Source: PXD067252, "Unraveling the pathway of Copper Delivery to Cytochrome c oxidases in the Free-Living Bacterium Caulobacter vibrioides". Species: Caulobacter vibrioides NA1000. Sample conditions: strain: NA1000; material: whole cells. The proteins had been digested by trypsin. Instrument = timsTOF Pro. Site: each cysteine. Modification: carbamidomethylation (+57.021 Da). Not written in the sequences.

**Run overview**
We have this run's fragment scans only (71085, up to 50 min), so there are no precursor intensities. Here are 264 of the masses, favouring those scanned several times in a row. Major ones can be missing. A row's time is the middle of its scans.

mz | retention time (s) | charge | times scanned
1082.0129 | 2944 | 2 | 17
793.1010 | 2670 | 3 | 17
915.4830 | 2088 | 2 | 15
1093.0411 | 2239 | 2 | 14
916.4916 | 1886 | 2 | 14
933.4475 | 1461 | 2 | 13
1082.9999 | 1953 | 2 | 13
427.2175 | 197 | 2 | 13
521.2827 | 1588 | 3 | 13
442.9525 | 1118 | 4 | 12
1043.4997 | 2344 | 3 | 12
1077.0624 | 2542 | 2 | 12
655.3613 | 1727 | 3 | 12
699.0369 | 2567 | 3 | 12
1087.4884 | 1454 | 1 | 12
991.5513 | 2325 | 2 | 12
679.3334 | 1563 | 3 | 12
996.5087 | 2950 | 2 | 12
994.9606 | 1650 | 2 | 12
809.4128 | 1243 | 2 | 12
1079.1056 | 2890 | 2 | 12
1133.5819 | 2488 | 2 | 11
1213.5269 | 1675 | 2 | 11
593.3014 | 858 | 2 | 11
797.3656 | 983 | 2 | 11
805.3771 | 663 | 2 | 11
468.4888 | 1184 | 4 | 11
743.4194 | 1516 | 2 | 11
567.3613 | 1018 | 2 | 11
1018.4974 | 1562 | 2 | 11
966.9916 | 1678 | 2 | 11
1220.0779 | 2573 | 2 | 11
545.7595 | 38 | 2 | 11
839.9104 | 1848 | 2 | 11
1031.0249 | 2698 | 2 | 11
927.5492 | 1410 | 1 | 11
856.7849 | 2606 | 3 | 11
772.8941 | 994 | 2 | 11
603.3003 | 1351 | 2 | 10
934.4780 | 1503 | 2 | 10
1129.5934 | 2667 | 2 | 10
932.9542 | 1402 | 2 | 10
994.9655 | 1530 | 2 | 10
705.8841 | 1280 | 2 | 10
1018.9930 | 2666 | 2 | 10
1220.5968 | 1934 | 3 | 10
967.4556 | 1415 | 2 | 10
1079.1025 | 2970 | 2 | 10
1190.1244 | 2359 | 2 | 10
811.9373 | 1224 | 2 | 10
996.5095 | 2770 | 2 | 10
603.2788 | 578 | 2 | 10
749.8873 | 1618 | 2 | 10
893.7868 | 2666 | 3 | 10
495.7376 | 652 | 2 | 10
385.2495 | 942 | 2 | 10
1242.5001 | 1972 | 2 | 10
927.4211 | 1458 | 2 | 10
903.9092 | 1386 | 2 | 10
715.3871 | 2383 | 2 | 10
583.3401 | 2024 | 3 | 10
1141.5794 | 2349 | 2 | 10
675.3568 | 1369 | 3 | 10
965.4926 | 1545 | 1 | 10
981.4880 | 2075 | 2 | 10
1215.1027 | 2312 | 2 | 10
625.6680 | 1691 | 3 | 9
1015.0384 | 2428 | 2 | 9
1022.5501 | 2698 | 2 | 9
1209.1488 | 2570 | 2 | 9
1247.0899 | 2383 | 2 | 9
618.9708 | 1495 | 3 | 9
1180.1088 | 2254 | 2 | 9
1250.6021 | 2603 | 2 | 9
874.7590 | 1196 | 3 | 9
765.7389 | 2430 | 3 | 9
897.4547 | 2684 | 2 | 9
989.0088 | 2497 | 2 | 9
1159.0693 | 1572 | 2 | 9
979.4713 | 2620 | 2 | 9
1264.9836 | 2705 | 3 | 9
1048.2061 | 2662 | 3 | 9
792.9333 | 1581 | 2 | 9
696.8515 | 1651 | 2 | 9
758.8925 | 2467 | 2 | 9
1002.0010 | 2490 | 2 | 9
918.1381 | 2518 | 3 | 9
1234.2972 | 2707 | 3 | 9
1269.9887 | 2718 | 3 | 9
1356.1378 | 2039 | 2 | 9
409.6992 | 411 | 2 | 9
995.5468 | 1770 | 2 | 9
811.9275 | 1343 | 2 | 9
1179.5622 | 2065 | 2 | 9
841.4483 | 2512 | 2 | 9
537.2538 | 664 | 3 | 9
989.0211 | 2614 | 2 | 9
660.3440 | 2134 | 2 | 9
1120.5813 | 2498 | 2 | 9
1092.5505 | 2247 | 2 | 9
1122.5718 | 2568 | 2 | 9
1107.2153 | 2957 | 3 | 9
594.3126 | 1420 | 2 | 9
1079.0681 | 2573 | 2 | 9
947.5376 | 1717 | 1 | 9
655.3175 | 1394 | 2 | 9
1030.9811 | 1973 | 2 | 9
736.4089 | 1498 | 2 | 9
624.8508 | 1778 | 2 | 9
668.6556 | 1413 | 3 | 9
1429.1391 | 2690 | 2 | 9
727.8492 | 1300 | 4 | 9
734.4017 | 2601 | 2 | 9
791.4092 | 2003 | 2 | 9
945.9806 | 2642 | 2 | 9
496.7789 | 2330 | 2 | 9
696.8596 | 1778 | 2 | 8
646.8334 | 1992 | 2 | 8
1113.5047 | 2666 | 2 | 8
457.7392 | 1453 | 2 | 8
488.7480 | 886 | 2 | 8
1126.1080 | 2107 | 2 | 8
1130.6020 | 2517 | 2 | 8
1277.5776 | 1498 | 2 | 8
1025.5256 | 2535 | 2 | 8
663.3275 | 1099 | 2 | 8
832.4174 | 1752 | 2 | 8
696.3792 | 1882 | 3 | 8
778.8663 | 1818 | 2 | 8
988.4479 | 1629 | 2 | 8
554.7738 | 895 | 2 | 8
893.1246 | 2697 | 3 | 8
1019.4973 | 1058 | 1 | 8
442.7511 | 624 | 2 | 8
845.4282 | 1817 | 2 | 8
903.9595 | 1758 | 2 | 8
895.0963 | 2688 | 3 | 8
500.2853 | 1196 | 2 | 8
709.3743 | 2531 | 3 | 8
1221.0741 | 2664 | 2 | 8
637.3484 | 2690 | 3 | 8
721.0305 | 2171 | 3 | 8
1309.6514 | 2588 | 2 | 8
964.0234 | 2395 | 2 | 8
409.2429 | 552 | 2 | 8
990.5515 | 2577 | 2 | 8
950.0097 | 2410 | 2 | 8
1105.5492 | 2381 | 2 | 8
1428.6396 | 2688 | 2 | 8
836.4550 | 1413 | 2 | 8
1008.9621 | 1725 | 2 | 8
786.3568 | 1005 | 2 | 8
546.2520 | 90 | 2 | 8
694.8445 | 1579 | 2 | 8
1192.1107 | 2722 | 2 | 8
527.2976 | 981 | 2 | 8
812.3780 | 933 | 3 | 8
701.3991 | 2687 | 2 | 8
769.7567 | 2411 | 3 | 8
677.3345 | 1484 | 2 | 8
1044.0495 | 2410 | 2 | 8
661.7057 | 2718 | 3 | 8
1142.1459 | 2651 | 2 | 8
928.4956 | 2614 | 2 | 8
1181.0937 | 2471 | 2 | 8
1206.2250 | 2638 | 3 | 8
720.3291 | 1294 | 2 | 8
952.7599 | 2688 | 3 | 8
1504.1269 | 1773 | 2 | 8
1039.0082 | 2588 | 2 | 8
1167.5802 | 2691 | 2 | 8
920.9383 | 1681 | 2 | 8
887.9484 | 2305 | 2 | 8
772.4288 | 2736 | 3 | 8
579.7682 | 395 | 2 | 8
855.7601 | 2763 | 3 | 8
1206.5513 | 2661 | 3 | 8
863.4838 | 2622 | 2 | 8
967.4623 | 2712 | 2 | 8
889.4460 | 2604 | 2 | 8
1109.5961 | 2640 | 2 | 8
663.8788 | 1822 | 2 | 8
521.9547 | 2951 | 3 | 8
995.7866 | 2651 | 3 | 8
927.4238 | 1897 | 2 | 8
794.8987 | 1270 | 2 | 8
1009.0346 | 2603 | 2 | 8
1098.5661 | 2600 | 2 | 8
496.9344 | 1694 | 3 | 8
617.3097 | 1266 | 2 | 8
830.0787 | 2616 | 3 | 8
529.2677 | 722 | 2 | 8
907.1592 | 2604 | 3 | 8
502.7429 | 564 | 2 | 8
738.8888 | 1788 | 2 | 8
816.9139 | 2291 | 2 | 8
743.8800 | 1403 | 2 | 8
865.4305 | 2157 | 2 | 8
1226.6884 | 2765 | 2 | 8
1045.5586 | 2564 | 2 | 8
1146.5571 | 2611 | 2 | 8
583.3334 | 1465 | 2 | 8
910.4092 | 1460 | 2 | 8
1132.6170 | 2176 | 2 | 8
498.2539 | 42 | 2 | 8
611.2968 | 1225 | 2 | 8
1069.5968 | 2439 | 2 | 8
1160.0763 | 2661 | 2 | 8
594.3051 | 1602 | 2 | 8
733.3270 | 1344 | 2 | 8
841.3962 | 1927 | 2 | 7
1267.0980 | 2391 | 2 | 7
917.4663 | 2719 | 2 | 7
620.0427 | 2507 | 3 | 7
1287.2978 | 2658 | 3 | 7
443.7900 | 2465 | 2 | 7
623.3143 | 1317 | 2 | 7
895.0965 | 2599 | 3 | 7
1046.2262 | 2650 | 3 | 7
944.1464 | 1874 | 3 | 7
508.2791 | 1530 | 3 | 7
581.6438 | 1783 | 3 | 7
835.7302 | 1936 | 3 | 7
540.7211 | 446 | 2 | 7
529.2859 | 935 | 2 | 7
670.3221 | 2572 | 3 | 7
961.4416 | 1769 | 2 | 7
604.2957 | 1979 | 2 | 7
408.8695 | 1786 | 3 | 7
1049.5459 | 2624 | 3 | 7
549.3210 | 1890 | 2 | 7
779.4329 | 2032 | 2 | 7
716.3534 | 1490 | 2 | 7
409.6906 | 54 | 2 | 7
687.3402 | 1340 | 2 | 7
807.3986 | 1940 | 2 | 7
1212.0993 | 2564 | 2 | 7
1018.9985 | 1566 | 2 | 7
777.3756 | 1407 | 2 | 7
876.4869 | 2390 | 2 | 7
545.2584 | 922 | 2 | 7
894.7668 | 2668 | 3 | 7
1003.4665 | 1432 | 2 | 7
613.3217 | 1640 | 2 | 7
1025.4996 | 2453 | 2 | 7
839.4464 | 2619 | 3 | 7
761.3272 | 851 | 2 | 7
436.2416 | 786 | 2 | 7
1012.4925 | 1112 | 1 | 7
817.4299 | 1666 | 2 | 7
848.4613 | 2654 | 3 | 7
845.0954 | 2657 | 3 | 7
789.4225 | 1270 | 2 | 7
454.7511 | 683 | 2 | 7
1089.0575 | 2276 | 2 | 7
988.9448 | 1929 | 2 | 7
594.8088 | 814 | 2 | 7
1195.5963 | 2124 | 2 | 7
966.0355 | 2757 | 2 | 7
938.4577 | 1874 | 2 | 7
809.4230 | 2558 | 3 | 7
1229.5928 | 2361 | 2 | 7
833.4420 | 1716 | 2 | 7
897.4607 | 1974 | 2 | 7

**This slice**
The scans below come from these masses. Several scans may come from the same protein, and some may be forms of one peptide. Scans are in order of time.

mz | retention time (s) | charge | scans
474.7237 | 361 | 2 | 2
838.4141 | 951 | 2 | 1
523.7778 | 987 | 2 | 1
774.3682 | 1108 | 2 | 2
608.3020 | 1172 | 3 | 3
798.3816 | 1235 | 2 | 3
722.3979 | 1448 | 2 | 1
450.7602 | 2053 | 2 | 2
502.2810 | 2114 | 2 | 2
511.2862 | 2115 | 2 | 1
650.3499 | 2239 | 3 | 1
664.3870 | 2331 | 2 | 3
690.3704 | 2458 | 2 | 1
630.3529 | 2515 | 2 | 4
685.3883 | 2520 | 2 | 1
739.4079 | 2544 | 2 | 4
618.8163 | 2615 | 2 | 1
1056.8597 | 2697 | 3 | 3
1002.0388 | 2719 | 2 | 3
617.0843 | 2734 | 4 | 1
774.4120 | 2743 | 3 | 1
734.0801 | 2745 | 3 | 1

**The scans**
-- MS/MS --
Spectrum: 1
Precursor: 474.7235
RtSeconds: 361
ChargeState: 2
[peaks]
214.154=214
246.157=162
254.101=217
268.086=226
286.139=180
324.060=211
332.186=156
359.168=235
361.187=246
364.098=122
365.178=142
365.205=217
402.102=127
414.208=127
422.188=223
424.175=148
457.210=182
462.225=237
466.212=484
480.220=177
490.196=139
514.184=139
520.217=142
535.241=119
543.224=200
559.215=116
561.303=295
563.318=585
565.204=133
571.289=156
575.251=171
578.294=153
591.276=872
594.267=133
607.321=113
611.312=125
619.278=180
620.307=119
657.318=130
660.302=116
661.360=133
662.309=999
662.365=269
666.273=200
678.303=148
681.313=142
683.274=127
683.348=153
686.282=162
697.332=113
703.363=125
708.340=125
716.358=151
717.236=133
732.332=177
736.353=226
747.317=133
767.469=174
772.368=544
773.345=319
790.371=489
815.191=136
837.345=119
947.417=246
First choice: ASQAETDAR
Confidence: 99%
From: non-specific protein-tyrosine kinase (CCNA_00163, A0A0H3C4L4)
Peak identities:
* 246.157 = y2 +AR
* 361.187 = y3 +D
* 462.225 = y4 +T
* 591.276 = y5 +E
* 662.309 = y6 +A
* 790.371 = y7 +Q
* 772.368 = y7-H2O
* 773.345 = y7-NH3
* 466.212 = precursor-NH3(2+)

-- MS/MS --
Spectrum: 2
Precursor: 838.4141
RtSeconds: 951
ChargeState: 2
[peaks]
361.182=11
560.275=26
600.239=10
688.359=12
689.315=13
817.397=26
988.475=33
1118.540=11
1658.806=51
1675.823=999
First choice: KQTTTQEGIEQADAR
Confidence: 90%
From: non-specific protein-tyrosine kinase (CCNA_00163, A0A0H3C4L4)
Peak identities:
* 361.182 = y3 +DAR
* 560.275 = y5 +QA
* 689.315 = y6 +E
* 988.475 = y9 +EGI
* 688.359 = b6
* 817.397 = b7 +E
* 1675.823 = precursor

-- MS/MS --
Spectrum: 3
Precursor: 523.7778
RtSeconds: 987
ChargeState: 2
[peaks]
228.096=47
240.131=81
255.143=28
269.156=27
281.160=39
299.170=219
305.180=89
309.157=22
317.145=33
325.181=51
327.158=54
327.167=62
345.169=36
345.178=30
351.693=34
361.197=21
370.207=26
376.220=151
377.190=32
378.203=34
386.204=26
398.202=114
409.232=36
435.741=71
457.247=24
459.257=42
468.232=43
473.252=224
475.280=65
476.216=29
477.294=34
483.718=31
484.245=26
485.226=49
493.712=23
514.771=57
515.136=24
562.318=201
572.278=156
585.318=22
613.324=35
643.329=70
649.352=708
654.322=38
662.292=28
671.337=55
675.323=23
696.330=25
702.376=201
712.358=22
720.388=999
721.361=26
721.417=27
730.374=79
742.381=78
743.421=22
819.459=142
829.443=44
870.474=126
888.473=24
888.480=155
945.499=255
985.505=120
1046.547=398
First choice: TGS[-18.0106]VASSVAASK
Confidence: 90%
From: non-specific protein-tyrosine kinase (CCNA_00163, A0A0H3C4L4)
Peak identities:
* 305.180 = y3 +ASK
* 376.220 = y4 +A
* 475.280 = y5 +V
* 562.318 = y6 +S
* 649.352 = y7 +S
* 325.181 = y7(2+)
* 720.388 = y8 +A
* 819.459 = y9 +V
* 888.480 = y10 +S[-18.0106]
* 945.499 = y11 +G
* 473.252 = y11(2+)
* 228.096 = b3 +TGS[-18.0106]
* 327.167 = b4 +V
* 398.202 = b5 +A
* 485.226 = b6 +S
* 572.278 = b7 +S
* 671.337 = b8 +V
* 742.381 = b9 +A
* 702.376 = y8-H2O
* 351.693 = y8-H2O(2+)
* 870.474 = y10-H2O
* 435.741 = y10-H2O(2+)
* 309.157 = b4-H2O
* 299.170 = a4
* 370.207 = a5
* 514.771 = precursor-H2O(2+)
* 1046.547 = precursor
* 345.178 = int(VASS)

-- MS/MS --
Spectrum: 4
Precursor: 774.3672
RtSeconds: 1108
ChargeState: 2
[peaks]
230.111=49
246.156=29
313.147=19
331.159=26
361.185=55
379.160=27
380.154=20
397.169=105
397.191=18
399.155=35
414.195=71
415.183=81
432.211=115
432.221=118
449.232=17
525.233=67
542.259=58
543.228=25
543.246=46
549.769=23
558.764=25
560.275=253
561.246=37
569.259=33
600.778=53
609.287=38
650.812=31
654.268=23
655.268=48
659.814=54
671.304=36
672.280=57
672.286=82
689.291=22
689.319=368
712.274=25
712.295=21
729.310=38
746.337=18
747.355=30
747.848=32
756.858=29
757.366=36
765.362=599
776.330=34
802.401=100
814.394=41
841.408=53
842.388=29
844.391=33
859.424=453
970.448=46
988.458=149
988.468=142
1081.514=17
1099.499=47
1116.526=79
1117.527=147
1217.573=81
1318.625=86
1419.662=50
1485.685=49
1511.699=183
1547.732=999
Compared with scan 2, this peptide measures about 128.09 Da lighter. The peaks in common include that scan's y3 and y9. Moved by the same mass: scan 2's b6 to 560.275 (b5 here), b7 to 689.319 (b6 here).
First choice: QTTTQEGIEQADAR
Confidence: 99%
From: non-specific protein-tyrosine kinase (CCNA_00163, A0A0H3C4L4)
Peak identities:
* 246.156 = y2 +AR
* 361.185 = y3 +D
* 432.221 = y4 +A
* 802.401 = y7 +IEQ
* 988.468 = y9 +EG
* 558.764 = y10(2+) +Q
* 1217.573 = y11 +T
* 609.287 = y11(2+)
* 1318.625 = y12 +T
* 659.814 = y12(2+)
* 1419.662 = y13 +T
* 230.111 = b2 +QT
* 331.159 = b3 +T
* 432.211 = b4 +T
* 560.275 = b5 +Q
* 689.319 = b6 +E
* 746.337 = b7 +G
* 859.424 = b8 +I
* 988.458 = b9 +E
* 1116.526 = b10 +Q
* 549.769 = y10-H2O(2+)
* 600.778 = y11-NH3(2+)
* 650.812 = y12-H2O(2+)
* 313.147 = b3-H2O
* 414.195 = b4-H2O
* 415.183 = b4-NH3
* 542.259 = b5-H2O
* 543.246 = b5-NH3
* 671.304 = b6-H2O
* 672.286 = b6-NH3
* 729.310 = b7-NH3
* 841.408 = b8-H2O
* 842.388 = b8-NH3
* 970.448 = b9-H2O
* 1099.499 = b10-NH3
* 765.362 = precursor-H2O(2+)
* 1547.732 = precursor

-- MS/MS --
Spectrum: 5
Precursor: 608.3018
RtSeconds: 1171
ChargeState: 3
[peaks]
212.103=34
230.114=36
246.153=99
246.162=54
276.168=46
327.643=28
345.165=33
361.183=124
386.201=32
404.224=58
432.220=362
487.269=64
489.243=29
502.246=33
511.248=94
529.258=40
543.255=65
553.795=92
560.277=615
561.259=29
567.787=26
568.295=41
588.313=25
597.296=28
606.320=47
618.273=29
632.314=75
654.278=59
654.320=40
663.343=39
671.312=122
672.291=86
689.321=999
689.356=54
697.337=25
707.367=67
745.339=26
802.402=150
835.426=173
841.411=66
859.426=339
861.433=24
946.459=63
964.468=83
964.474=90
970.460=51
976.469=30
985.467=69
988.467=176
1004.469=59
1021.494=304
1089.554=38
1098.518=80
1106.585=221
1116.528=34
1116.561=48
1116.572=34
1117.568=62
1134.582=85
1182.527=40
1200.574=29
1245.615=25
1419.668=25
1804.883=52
Against scan 2, this peptide measures about 147.07 Da heavier. Recurring here: that scan's y3, y5, y6 and y9. Moved by the same mass: scan 2's b6 to 835.426 (b7 here), b7 to 964.474 (b8 here).
First choice: FKQTTTQEGIEQADAR
Confidence: 99%
From: non-specific protein-tyrosine kinase (CCNA_00163, A0A0H3C4L4)
Peak identities:
* 246.153 = y2 +AR
* 361.183 = y3 +D
* 432.220 = y4 +A
* 560.277 = y5 +Q
* 689.321 = y6 +E
* 345.165 = y6(2+)
* 802.402 = y7 +I
* 859.426 = y8 +G
* 988.467 = y9 +E
* 1116.528 = y10 +Q
* 1419.668 = y13 +TTT
* 276.168 = b2 +FK
* 404.224 = b3 +Q
* 606.320 = b5 +TT
* 707.367 = b6 +T
* 835.426 = b7 +Q
* 964.474 = b8 +E
* 1021.494 = b9 +G
* 511.248 = b9(2+)
* 1134.582 = b10 +I
* 567.787 = b10(2+)
* 632.314 = b11(2+) +E
* 543.255 = y5-NH3
* 671.312 = y6-H2O
* 672.291 = y6-NH3
* 841.411 = y8-H2O
* 970.460 = y9-H2O
* 1098.518 = y10-H2O
* 487.269 = b4-H2O
* 588.313 = b5-H2O
* 689.356 = b6-H2O
* 946.459 = b8-H2O
* 1004.469 = b9-NH3
* 502.246 = b9-H2O(2+)
* 1116.572 = b10-H2O
* 1117.568 = b10-NH3
* 1245.615 = b11-H2O
* 1106.585 = a10
* 212.103 = int(QT-H2O)
* 230.114 = int(QT)

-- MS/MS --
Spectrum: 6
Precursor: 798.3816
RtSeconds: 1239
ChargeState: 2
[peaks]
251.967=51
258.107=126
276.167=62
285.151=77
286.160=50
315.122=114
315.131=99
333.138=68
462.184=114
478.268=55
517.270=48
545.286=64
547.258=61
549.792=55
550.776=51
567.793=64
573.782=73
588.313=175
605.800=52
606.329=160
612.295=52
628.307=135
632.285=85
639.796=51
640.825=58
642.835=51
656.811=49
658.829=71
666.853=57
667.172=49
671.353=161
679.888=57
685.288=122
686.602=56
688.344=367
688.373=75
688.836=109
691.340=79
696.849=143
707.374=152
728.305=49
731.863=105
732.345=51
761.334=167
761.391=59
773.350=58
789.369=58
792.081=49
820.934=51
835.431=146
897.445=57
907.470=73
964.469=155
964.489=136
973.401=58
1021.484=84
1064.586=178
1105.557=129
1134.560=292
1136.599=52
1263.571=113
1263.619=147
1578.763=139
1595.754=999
Against scan 5, this peptide measures about 227.13 Da lighter. Shared peaks include scan 5's b2, b5, b6, b7, b8, b9, b10 and b10(2+). Shifted by that mass: that scan's y5 to 333.138 (y3 here), y6 to 462.184 (y4 here), y8 to 632.285 (y6 here), y9 to 761.334 (y7 here).
First choice: FKQTTTQEGIEQAD
Confidence: 99%
From: non-specific protein-tyrosine kinase (CCNA_00163, A0A0H3C4L4)
Peak identities:
* 333.138 = y3 +QAD
* 462.184 = y4 +E
* 632.285 = y6 +GI
* 761.334 = y7 +E
* 276.167 = b2 +FK
* 606.329 = b5 +QTT
* 707.374 = b6 +T
* 835.431 = b7 +Q
* 964.469 = b8 +E
* 1021.484 = b9 +G
* 1134.560 = b10 +I
* 567.793 = b10(2+)
* 1263.619 = b11 +E
* 731.863 = b13(2+) +QA
* 315.131 = y3-H2O
* 973.401 = y9-NH3
* 588.313 = b5-H2O
* 789.369 = precursor-H2O(2+)
* 1595.754 = precursor

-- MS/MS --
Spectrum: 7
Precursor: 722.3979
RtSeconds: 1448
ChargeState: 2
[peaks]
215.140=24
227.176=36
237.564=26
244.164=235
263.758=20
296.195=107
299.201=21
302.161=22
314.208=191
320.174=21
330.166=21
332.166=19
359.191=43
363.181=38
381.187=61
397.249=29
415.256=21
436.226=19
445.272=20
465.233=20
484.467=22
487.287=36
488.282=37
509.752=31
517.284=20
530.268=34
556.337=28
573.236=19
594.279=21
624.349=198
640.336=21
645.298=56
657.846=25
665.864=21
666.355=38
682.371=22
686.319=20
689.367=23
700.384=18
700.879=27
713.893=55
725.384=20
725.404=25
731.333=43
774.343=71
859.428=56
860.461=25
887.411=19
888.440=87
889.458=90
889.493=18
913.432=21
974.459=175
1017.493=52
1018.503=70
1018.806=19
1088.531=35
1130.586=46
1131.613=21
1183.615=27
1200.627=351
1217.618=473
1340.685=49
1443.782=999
First choice: LISIEYTHKDPK
Confidence: 99%
From: non-specific protein-tyrosine kinase (CCNA_00163, A0A0H3C4L4)
Peak identities:
* 244.164 = y2 +PK
* 359.191 = y3 +D
* 487.287 = y4 +K
* 624.349 = y5 +H
* 725.384 = y6 +T
* 888.440 = y7 +Y
* 1017.493 = y8 +E
* 1130.586 = y9 +I
* 1217.618 = y10 +S
* 665.864 = y11(2+) +I
* 227.176 = b2 +LI
* 314.208 = b3 +S
* 556.337 = b5 +IE
* 1200.627 = b10
* 436.226 = y7-NH3(2+)
* 296.195 = b3-H2O
* 1183.615 = b10-NH3
* 640.336 = b11-H2O(2+)
* 713.893 = precursor-NH3(2+)
* 1443.782 = precursor
* 330.166 = int(SIE)
* 381.187 = int(HKD)

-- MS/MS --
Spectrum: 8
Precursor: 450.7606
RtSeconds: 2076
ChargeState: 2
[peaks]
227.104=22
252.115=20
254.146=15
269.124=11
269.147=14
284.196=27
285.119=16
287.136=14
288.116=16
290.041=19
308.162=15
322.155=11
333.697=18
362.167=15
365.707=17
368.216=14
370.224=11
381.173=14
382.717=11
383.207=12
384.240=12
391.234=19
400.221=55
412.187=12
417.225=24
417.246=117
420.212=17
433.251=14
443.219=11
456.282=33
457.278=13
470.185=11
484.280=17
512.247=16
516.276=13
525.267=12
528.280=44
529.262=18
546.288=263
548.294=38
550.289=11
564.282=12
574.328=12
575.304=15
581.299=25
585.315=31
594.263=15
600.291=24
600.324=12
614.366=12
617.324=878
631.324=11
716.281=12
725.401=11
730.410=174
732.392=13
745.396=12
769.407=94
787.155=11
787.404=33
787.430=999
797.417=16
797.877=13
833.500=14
First choice: IGLAELER
Confidence: 99%
From: non-specific protein-tyrosine kinase (CCNA_00163, A0A0H3C4L4)
Peak identities:
* 417.246 = y3 +LER
* 546.288 = y4 +E
* 617.324 = y5 +A
* 730.410 = y6 +L
* 365.707 = y6(2+)
* 787.430 = y7 +G
* 284.196 = b3 +IGL
* 484.280 = b5 +AE
* 287.136 = y2-NH3
* 400.221 = y3-NH3
* 528.280 = y4-H2O
* 529.262 = y4-NH3
* 456.282 = a5

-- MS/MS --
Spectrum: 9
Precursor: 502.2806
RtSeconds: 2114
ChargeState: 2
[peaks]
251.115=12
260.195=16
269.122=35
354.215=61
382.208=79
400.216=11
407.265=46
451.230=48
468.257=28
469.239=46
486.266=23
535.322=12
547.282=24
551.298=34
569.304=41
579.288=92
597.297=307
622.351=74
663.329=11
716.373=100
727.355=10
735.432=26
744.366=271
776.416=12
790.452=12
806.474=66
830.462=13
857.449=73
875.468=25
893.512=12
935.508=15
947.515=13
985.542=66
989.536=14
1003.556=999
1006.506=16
First choice: QS[-18.0106]AISQFLK
Confidence: 80%
From: non-specific protein-tyrosine kinase (CCNA_00163, A0A0H3C4L4), if the peptide is right
Peak identities:
* 260.195 = y2 +LK
* 407.265 = y3 +F
* 535.322 = y4 +Q
* 622.351 = y5 +S
* 735.432 = y6 +I
* 806.474 = y7 +A
* 269.122 = b3 +QS[-18.0106]A
* 382.208 = b4 +I
* 469.239 = b5 +S
* 597.297 = b6 +Q
* 744.366 = b7 +F
* 857.449 = b8 +L
* 251.115 = b3-H2O
* 451.230 = b5-H2O
* 579.288 = b6-H2O
* 354.215 = a4
* 569.304 = a6
* 716.373 = a7
* 1003.556 = precursor
* 400.216 = int(AISQ)

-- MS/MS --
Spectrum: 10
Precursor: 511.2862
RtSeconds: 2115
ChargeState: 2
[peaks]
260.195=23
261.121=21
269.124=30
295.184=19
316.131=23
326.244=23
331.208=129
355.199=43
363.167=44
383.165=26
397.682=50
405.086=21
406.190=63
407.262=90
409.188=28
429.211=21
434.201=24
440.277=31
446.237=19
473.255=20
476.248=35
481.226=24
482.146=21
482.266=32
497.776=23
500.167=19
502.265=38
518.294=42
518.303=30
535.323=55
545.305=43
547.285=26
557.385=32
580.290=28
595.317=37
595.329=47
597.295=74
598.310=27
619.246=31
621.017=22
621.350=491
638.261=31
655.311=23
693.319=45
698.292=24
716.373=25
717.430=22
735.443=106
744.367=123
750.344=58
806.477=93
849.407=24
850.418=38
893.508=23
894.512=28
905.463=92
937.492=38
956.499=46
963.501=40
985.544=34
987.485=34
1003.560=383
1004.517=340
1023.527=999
First choice: QSAISQFLK
Confidence: 90%
From: non-specific protein-tyrosine kinase (CCNA_00163, A0A0H3C4L4)
Peak identities:
* 260.195 = y2 +LK
* 407.262 = y3 +F
* 535.323 = y4 +Q
* 735.443 = y6 +IS
* 806.477 = y7 +A
* 893.508 = y8 +S
* 518.294 = y4-NH3
* 717.430 = y6-H2O
* 269.124 = b3-H2O
* 597.295 = b6-H2O
* 744.367 = b7-H2O

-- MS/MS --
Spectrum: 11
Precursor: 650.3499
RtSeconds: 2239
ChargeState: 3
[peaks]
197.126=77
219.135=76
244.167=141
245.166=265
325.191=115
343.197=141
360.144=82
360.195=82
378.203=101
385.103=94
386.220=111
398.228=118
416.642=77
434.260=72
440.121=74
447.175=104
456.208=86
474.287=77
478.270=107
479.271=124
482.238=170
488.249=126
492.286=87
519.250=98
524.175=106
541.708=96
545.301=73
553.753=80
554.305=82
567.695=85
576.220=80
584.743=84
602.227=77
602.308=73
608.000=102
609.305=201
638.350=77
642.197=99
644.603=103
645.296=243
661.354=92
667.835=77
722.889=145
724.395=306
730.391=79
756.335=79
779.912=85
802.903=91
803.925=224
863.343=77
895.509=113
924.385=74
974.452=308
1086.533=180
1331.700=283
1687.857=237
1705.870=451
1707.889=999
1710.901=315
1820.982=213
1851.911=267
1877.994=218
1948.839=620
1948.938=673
First choice: AGLTYLISIEYTHKDPK
Confidence: 90%
From: non-specific protein-tyrosine kinase (CCNA_00163, A0A0H3C4L4)
Peak identities:
* 244.167 = y2 +PK
* 609.305 = y10(2+)
* 803.925 = y13(2+) +YLI
* 1707.889 = y14 +T
* 1820.982 = y15 +L
* 1877.994 = y16 +G
* 343.197 = b4
* 1705.870 = b15
* 325.191 = b4-H2O
* 488.249 = b5-H2O
* 1687.857 = b15-H2O
* 378.203 = int(LTY)
* 482.238 = int(THKD)

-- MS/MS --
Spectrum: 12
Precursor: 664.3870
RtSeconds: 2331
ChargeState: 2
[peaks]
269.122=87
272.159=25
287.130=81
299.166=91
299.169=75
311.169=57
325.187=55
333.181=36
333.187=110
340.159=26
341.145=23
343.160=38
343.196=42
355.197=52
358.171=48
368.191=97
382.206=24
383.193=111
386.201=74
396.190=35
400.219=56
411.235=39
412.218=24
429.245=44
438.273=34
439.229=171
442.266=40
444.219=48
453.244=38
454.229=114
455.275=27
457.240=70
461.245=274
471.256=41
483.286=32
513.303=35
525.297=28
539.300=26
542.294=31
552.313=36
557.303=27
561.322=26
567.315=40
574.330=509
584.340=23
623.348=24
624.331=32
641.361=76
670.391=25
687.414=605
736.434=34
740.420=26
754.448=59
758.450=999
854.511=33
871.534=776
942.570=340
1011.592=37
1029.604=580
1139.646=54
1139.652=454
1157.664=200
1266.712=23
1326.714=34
First choice: AVQSALALLQGTR
Confidence: 99%
From: non-specific protein-tyrosine kinase (CCNA_00163, A0A0H3C4L4)
Peak identities:
* 333.187 = y3 +GTR
* 461.245 = y4 +Q
* 574.330 = y5 +L
* 687.414 = y6 +L
* 758.450 = y7 +A
* 871.534 = y8 +L
* 942.570 = y9 +A
* 1029.604 = y10 +S
* 1157.664 = y11 +Q
* 299.169 = b3 +AVQ
* 386.201 = b4 +S
* 457.240 = b5 +A
* 641.361 = b7 +LA
* 754.448 = b8 +L
* 444.219 = y4-NH3
* 557.303 = y5-NH3
* 670.391 = y6-NH3
* 854.511 = y8-NH3
* 1011.592 = y10-H2O
* 1139.652 = y11-H2O
* 368.191 = b4-H2O
* 439.229 = b5-H2O
* 552.313 = b6-H2O
* 623.348 = b7-H2O
* 624.331 = b7-NH3
* 736.434 = b8-H2O
* 429.245 = a5
* 272.159 = int(SAL)
* 343.196 = int(SALA)
* 400.219 = int(QSAL)

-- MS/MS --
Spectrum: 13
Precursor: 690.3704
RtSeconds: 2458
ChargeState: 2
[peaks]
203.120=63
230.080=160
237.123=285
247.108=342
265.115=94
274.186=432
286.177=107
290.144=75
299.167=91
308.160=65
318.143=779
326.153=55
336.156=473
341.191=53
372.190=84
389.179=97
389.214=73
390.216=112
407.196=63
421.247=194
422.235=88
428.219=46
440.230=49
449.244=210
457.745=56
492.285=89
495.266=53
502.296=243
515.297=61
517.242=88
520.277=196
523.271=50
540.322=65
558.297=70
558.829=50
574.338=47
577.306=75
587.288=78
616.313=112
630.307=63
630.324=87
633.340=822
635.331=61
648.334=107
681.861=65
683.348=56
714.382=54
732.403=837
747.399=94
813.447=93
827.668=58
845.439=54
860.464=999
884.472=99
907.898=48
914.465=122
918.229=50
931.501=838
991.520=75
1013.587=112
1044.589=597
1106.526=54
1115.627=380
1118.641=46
First choice: YTAIAQVMLDVR
Confidence: 99%
From: non-specific protein-tyrosine kinase (CCNA_00163, A0A0H3C4L4)
Peak identities:
* 274.186 = y2 +VR
* 389.214 = y3 +D
* 502.296 = y4 +L
* 633.340 = y5 +M
* 732.403 = y6 +V
* 860.464 = y7 +Q
* 931.501 = y8 +A
* 1044.589 = y9 +I
* 1115.627 = y10 +A
* 265.115 = b2 +YT
* 336.156 = b3 +A
* 449.244 = b4 +I
* 520.277 = b5 +A
* 648.334 = b6 +Q
* 747.399 = b7 +V
* 991.520 = b9 +ML
* 372.190 = y3-NH3
* 616.313 = y5-NH3
* 914.465 = y8-NH3
* 457.745 = y8-NH3(2+)
* 247.108 = b2-H2O
* 318.143 = b3-H2O
* 630.324 = b6-H2O
* 237.123 = a2
* 308.160 = a3
* 421.247 = a4
* 681.861 = precursor-NH3(2+)
* 286.177 = int(TAI)

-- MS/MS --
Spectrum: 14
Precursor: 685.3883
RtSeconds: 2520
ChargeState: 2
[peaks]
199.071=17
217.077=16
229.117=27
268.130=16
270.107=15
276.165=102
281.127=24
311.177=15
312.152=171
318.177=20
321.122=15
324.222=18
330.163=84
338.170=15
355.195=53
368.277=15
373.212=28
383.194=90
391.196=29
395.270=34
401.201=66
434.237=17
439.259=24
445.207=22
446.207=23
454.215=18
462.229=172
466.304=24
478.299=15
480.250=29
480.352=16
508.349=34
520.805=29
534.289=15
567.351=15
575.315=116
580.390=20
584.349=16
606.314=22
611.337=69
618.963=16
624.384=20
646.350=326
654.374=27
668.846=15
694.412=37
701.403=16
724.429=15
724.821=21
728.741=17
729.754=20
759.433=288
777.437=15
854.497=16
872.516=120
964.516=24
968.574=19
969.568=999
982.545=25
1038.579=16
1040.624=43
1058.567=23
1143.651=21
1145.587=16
First choice: LDTAPLLAIADTR
Confidence: 99%
From: non-specific protein-tyrosine kinase (CCNA_00163, A0A0H3C4L4)
Peak identities:
* 276.165 = y2 +TR
* 391.196 = y3 +D
* 462.229 = y4 +A
* 575.315 = y5 +I
* 646.350 = y6 +A
* 759.433 = y7 +L
* 872.516 = y8 +L
* 969.568 = y9 +P
* 520.805 = y10(2+) +A
* 229.117 = b2 +LD
* 330.163 = b3 +T
* 401.201 = b4 +A
* 611.337 = b6 +PL
* 445.207 = y4-NH3
* 312.152 = b3-H2O
* 383.194 = b4-H2O
* 508.349 = int(PLLAI)

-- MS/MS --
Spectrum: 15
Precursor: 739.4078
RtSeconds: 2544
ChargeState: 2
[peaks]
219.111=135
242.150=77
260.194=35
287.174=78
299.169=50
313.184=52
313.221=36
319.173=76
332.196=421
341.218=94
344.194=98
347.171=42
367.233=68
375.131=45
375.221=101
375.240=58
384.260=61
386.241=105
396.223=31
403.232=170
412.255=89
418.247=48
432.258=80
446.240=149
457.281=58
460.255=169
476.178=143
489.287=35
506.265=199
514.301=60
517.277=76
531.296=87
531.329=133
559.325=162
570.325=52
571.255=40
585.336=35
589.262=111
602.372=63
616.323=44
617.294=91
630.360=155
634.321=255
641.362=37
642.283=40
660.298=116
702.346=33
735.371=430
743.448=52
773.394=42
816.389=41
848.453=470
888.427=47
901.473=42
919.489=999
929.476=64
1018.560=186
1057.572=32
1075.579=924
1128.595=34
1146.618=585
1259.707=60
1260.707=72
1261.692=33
First choice: AFIAGVALTQMDLK
Confidence: 99%
From: non-specific protein-tyrosine kinase (CCNA_00163, A0A0H3C4L4)
Peak identities:
* 260.194 = y2 +LK
* 375.221 = y3 +D
* 506.265 = y4 +M
* 634.321 = y5 +Q
* 735.371 = y6 +T
* 848.453 = y7 +L
* 919.489 = y8 +A
* 1018.560 = y9 +V
* 1075.579 = y10 +G
* 1146.618 = y11 +A
* 1259.707 = y12 +I
* 219.111 = b2 +AF
* 332.196 = b3 +I
* 403.232 = b4 +A
* 460.255 = b5 +G
* 559.325 = b6 +V
* 630.360 = b7 +A
* 743.448 = b8 +L
* 617.294 = y5-NH3
* 901.473 = y8-H2O
* 1057.572 = y10-H2O
* 1128.595 = y11-H2O
* 375.240 = a4
* 432.258 = a5
* 531.329 = a6
* 242.150 = int(IAG)
* 299.169 = int(AGVA)
* 341.218 = int(IAGV)
* 375.131 = int(QMD)
* 476.178 = int(TQMD)
* 1260.707 = y12 13C

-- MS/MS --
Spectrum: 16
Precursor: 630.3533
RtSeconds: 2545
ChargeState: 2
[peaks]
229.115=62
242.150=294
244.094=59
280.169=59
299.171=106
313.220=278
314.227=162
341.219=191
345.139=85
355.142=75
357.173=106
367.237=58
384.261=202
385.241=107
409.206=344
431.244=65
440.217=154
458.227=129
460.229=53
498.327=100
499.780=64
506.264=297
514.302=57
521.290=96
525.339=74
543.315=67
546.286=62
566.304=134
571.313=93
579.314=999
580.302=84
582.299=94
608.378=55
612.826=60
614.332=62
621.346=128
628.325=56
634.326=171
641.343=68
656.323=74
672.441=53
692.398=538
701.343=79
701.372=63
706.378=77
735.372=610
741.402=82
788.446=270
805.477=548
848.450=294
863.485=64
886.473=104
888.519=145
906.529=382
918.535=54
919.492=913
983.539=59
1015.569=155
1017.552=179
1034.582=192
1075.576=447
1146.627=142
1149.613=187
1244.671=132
Relative to scan 15, the neutral mass is about 218.11 Da lighter. Shared peaks include scan 15's y4, y5, y6, y7, y8, y10 and y11. Shifted by that mass: scan 15's b5 to 242.150 (b3 here), b6 to 341.219 (b4 here), b8 to 525.339 (b6 here).
First choice: IAGVALTQMDLK
Confidence: 99%
From: non-specific protein-tyrosine kinase (CCNA_00163, A0A0H3C4L4)
Peak identities:
* 506.264 = y4
* 634.326 = y5 +Q
* 735.372 = y6 +T
* 848.450 = y7 +L
* 919.492 = y8 +A
* 1075.576 = y10 +GV
* 1146.627 = y11 +A
* 242.150 = b3 +IAG
* 341.219 = b4 +V
* 525.339 = b6 +AL
* 608.378 = b7-H2O
* 621.346 = precursor-H2O(2+)
* 299.171 = int(AGVA)

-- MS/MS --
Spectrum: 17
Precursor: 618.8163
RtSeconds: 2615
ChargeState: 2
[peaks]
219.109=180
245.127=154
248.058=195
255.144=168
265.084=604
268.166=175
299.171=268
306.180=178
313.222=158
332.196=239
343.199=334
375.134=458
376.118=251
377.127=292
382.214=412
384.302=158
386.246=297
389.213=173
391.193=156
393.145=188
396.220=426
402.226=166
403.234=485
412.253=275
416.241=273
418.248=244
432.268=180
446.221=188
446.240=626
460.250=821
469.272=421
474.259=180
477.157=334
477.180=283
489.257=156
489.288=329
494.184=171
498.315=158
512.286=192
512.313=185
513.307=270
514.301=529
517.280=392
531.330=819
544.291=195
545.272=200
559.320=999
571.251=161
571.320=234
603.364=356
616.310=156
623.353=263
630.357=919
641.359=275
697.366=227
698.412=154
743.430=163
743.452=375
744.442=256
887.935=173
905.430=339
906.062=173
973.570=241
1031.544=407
Relative to scan 15, this peptide measures about 241.18 Da lighter. The peaks in common include that scan's b2, b3, b4, b5, b6, b7 and b8. Moved by the same mass: that scan's y4 to 265.084 (y2 here), y5 to 393.145 (y3 here), y6 to 494.184 (y4 here), y11 to 905.430 (y9 here).
First choice: AFIAGVALTQMD
Confidence: 99%
From: non-specific protein-tyrosine kinase (CCNA_00163, A0A0H3C4L4)
Peak identities:
* 265.084 = y2 +MD
* 393.145 = y3 +Q
* 494.184 = y4 +T
* 905.430 = y9
* 219.109 = b2 +AF
* 332.196 = b3 +I
* 403.234 = b4 +A
* 460.250 = b5 +G
* 559.320 = b6 +V
* 630.357 = b7 +A
* 743.452 = b8 +L
* 375.134 = y3-H2O
* 376.118 = y3-NH3
* 477.157 = y4-NH3
* 299.171 = int(AGVA)
* 389.213 = int(FIAG)

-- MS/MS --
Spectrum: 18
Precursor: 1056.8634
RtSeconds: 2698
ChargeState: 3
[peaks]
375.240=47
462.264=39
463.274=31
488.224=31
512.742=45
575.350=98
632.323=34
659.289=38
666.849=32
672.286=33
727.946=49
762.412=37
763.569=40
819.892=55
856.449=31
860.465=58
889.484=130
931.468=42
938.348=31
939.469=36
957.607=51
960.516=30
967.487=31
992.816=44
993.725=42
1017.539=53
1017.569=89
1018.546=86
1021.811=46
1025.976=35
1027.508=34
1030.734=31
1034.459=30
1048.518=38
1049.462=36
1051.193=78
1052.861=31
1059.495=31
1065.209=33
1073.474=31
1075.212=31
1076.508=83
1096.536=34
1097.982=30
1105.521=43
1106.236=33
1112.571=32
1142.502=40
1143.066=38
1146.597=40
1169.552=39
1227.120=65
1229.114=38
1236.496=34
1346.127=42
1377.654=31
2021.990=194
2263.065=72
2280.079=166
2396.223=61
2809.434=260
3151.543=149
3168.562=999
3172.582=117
First choice: ELKLEQDPYFNPYLSNAEGAGAWLSTVR
Confidence: 90%
From: non-specific protein-tyrosine kinase (CCNA_00163, A0A0H3C4L4)
Peak identities:
* 375.240 = y3 +TVR
* 462.264 = y4 +S
* 575.350 = y5 +L
* 889.484 = y8 +GAW
* 960.516 = y9 +A
* 1017.539 = y10 +G
* 1146.597 = y11 +E
* 856.449 = b7
* 632.323 = b10(2+) +PYF
* 1377.654 = b11 +N
* 1076.508 = b18(2+)
* 2280.079 = b20 +GA
* 967.487 = b16-H2O(2+)
* 2263.065 = b20-NH3
* 1051.193 = precursor-NH3(3+)
* 3168.562 = precursor

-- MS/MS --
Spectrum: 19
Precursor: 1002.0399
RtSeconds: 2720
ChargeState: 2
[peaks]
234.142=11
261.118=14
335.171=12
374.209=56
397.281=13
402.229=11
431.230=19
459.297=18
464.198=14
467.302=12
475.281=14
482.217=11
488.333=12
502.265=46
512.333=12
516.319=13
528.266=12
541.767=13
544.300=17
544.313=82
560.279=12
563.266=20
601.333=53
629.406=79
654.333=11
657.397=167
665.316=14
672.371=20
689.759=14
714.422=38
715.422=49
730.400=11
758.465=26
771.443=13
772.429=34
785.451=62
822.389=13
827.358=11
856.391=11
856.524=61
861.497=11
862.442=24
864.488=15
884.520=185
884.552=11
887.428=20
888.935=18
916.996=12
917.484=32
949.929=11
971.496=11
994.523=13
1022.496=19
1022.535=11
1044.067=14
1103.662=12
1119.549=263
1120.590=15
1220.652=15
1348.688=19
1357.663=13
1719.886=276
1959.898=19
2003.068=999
First choice: LGLPYLGAVPSLGTTVDDSK
Confidence: 99%
From: non-specific protein-tyrosine kinase (CCNA_00163, A0A0H3C4L4)
Peak identities:
* 234.142 = y2 +SK
* 464.198 = y4 +DD
* 563.266 = y5 +V
* 822.389 = y8 +GTT
* 1022.496 = y10 +SL
* 1119.549 = y11 +P
* 560.279 = y11(2+)
* 1719.886 = y17
* 916.996 = y18(2+) +L
* 544.313 = b5
* 657.397 = b6 +L
* 714.422 = b7 +G
* 785.451 = b8 +A
* 884.520 = b9 +V
* 516.319 = a5
* 629.406 = a6
* 856.524 = a9
* 2003.068 = precursor
* 374.209 = int(LPY)
* 431.230 = int(GLPY)
* 502.265 = int(PYLGA)
* 601.333 = int(PYLGAV)

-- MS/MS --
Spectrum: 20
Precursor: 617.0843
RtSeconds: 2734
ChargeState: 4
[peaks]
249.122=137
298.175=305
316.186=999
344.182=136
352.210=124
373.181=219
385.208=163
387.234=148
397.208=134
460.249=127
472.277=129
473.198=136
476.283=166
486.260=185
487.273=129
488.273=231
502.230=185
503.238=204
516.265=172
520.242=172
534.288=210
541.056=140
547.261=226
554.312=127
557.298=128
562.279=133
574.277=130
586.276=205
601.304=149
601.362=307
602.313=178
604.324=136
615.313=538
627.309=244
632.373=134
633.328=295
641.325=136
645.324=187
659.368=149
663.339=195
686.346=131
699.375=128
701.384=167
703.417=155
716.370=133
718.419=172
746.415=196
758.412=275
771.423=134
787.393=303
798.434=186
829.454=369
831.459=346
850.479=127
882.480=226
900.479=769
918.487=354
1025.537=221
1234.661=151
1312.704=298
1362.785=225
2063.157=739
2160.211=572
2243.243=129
First choice: GM[+15.9949]TPPDYLLVKPLSSFAESLRK
Confidence: 90%
From: non-specific protein-tyrosine kinase (CCNA_00163, A0A0H3C4L4)
Peak identities:
* 632.373 = y5
* 703.417 = y6 +A
* 352.210 = y6(2+)
* 850.479 = y7 +F
* 1362.785 = y12
* 2063.157 = y18
* 2160.211 = y19 +P
* 2243.243 = y20-H2O

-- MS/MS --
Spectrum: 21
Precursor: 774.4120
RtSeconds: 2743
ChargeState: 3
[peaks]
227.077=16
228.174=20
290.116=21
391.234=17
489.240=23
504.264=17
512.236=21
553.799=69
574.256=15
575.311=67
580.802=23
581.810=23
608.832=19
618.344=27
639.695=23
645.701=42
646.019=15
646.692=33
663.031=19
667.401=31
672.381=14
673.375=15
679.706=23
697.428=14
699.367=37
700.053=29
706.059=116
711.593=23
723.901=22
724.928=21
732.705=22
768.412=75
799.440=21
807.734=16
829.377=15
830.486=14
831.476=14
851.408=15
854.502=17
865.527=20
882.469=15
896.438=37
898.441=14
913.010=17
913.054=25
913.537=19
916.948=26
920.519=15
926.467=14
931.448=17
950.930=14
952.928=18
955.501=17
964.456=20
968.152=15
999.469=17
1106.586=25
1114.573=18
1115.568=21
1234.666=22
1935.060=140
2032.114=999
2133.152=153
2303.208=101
First choice: GMTPPDYLLVKPLSSFAESLR
Confidence: 90%
From: non-specific protein-tyrosine kinase (CCNA_00163, A0A0H3C4L4)
Peak identities:
* 575.311 = y5
* 896.438 = y8 +SSF
* 1106.586 = y10 +PL
* 553.799 = y10(2+)
* 1234.666 = y11 +K
* 1935.060 = y17
* 2032.114 = y18 +P
* 2133.152 = y19 +T
* 290.116 = b3 +GMT
* 608.832 = y11-H2O(2+)
* 768.412 = precursor-H2O(3+)
* 699.367 = int(PPDYLL)

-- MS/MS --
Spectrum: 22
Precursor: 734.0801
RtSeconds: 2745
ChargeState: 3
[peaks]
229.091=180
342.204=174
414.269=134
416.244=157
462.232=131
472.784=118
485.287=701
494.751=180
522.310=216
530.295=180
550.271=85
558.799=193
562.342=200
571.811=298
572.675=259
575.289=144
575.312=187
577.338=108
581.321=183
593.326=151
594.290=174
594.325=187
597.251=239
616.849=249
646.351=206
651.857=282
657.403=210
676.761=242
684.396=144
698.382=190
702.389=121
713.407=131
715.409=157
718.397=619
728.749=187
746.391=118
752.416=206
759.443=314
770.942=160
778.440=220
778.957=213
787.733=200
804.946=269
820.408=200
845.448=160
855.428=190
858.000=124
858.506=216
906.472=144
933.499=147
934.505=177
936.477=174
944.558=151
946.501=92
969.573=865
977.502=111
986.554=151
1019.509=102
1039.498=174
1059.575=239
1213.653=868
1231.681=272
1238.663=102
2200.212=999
Relative to scan 14, this peptide measures about 830.46 Da heavier. Shared peaks include scan 14's y4, y5, y6, y7 and y9. Moved by the same mass: scan 14's b2 to 1059.575 (b9 here), b4 to 1231.681 (b11 here).
First choice: GRYEIVLLDTAPLLAIADTR
Confidence: 90%
From: non-specific protein-tyrosine kinase (CCNA_00163, A0A0H3C4L4)
Peak identities:
* 462.232 = y4
* 575.312 = y5 +I
* 646.351 = y6 +A
* 759.443 = y7 +L
* 969.573 = y9 +PL
* 485.287 = y9(2+)
* 718.397 = b6
* 416.244 = b7(2+) +L
* 944.558 = b8 +L
* 472.784 = b8(2+)
* 1059.575 = b9 +D
* 530.295 = b9(2+)
* 1231.681 = b11 +TA
* 1238.663 = y12-H2O
* 571.811 = b10-H2O(2+)
* 1213.653 = b11-H2O
* 804.946 = b15-NH3(2+)
* 342.204 = int(EIV)

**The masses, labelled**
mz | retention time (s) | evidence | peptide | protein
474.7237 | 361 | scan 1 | ASQAETDAR | non-specific protein-tyrosine kinase (A0A0H3C4L4)
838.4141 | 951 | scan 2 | KQTTTQEGIEQADAR | non-specific protein-tyrosine kinase (A0A0H3C4L4)
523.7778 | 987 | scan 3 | TGS[-18.0106]VASSVAASK | non-specific protein-tyrosine kinase (A0A0H3C4L4)
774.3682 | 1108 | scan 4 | QTTTQEGIEQADAR | non-specific protein-tyrosine kinase (A0A0H3C4L4)
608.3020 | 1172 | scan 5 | FKQTTTQEGIEQADAR | non-specific protein-tyrosine kinase (A0A0H3C4L4)
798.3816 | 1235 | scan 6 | FKQTTTQEGIEQAD | non-specific protein-tyrosine kinase (A0A0H3C4L4)
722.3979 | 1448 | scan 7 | LISIEYTHKDPK | non-specific protein-tyrosine kinase (A0A0H3C4L4)
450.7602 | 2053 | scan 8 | IGLAELER | non-specific protein-tyrosine kinase (A0A0H3C4L4)
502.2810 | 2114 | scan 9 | QS[-18.0106]AISQFLK (uncertain) | non-specific protein-tyrosine kinase (A0A0H3C4L4), if the peptide is right
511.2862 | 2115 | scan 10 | QSAISQFLK | non-specific protein-tyrosine kinase (A0A0H3C4L4)
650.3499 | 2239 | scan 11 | AGLTYLISIEYTHKDPK | non-specific protein-tyrosine kinase (A0A0H3C4L4)
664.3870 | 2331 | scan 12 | AVQSALALLQGTR | non-specific protein-tyrosine kinase (A0A0H3C4L4)
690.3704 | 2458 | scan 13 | YTAIAQVMLDVR | non-specific protein-tyrosine kinase (A0A0H3C4L4)
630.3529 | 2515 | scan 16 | IAGVALTQMDLK | non-specific protein-tyrosine kinase (A0A0H3C4L4)
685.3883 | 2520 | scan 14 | LDTAPLLAIADTR | non-specific protein-tyrosine kinase (A0A0H3C4L4)
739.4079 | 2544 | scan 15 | AFIAGVALTQMDLK | non-specific protein-tyrosine kinase (A0A0H3C4L4)
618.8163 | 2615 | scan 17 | AFIAGVALTQMD | non-specific protein-tyrosine kinase (A0A0H3C4L4)
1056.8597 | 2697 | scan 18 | ELKLEQDPYFNPYLSNAEGAGAWLSTVR | non-specific protein-tyrosine kinase (A0A0H3C4L4)
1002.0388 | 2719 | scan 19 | LGLPYLGAVPSLGTTVDDSK | non-specific protein-tyrosine kinase (A0A0H3C4L4)
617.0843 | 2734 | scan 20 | GM[+15.9949]TPPDYLLVKPLSSFAESLRK | non-specific protein-tyrosine kinase (A0A0H3C4L4)
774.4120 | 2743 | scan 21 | GMTPPDYLLVKPLSSFAESLR | non-specific protein-tyrosine kinase (A0A0H3C4L4)
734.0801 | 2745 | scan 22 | GRYEIVLLDTAPLLAIADTR | non-specific protein-tyrosine kinase (A0A0H3C4L4)

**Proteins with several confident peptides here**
- Scans 1, 2, 3, 4, 5, 6, 7, 8, 10, 11, 12, 13, 14, 15, 16, 17, 18, 19, 20, 21 and 22: 21 peptides of non-specific protein-tyrosine kinase (CCNA_00163, A0A0H3C4L4). These scans cover residues 59-70, 110-137, 171-187, 271-279, 369-380, 391-398, 414-429, 484-503, 507-528, 583-591, 649-668 and 690-716 of its 739 residues. Scan 9 may belong here too.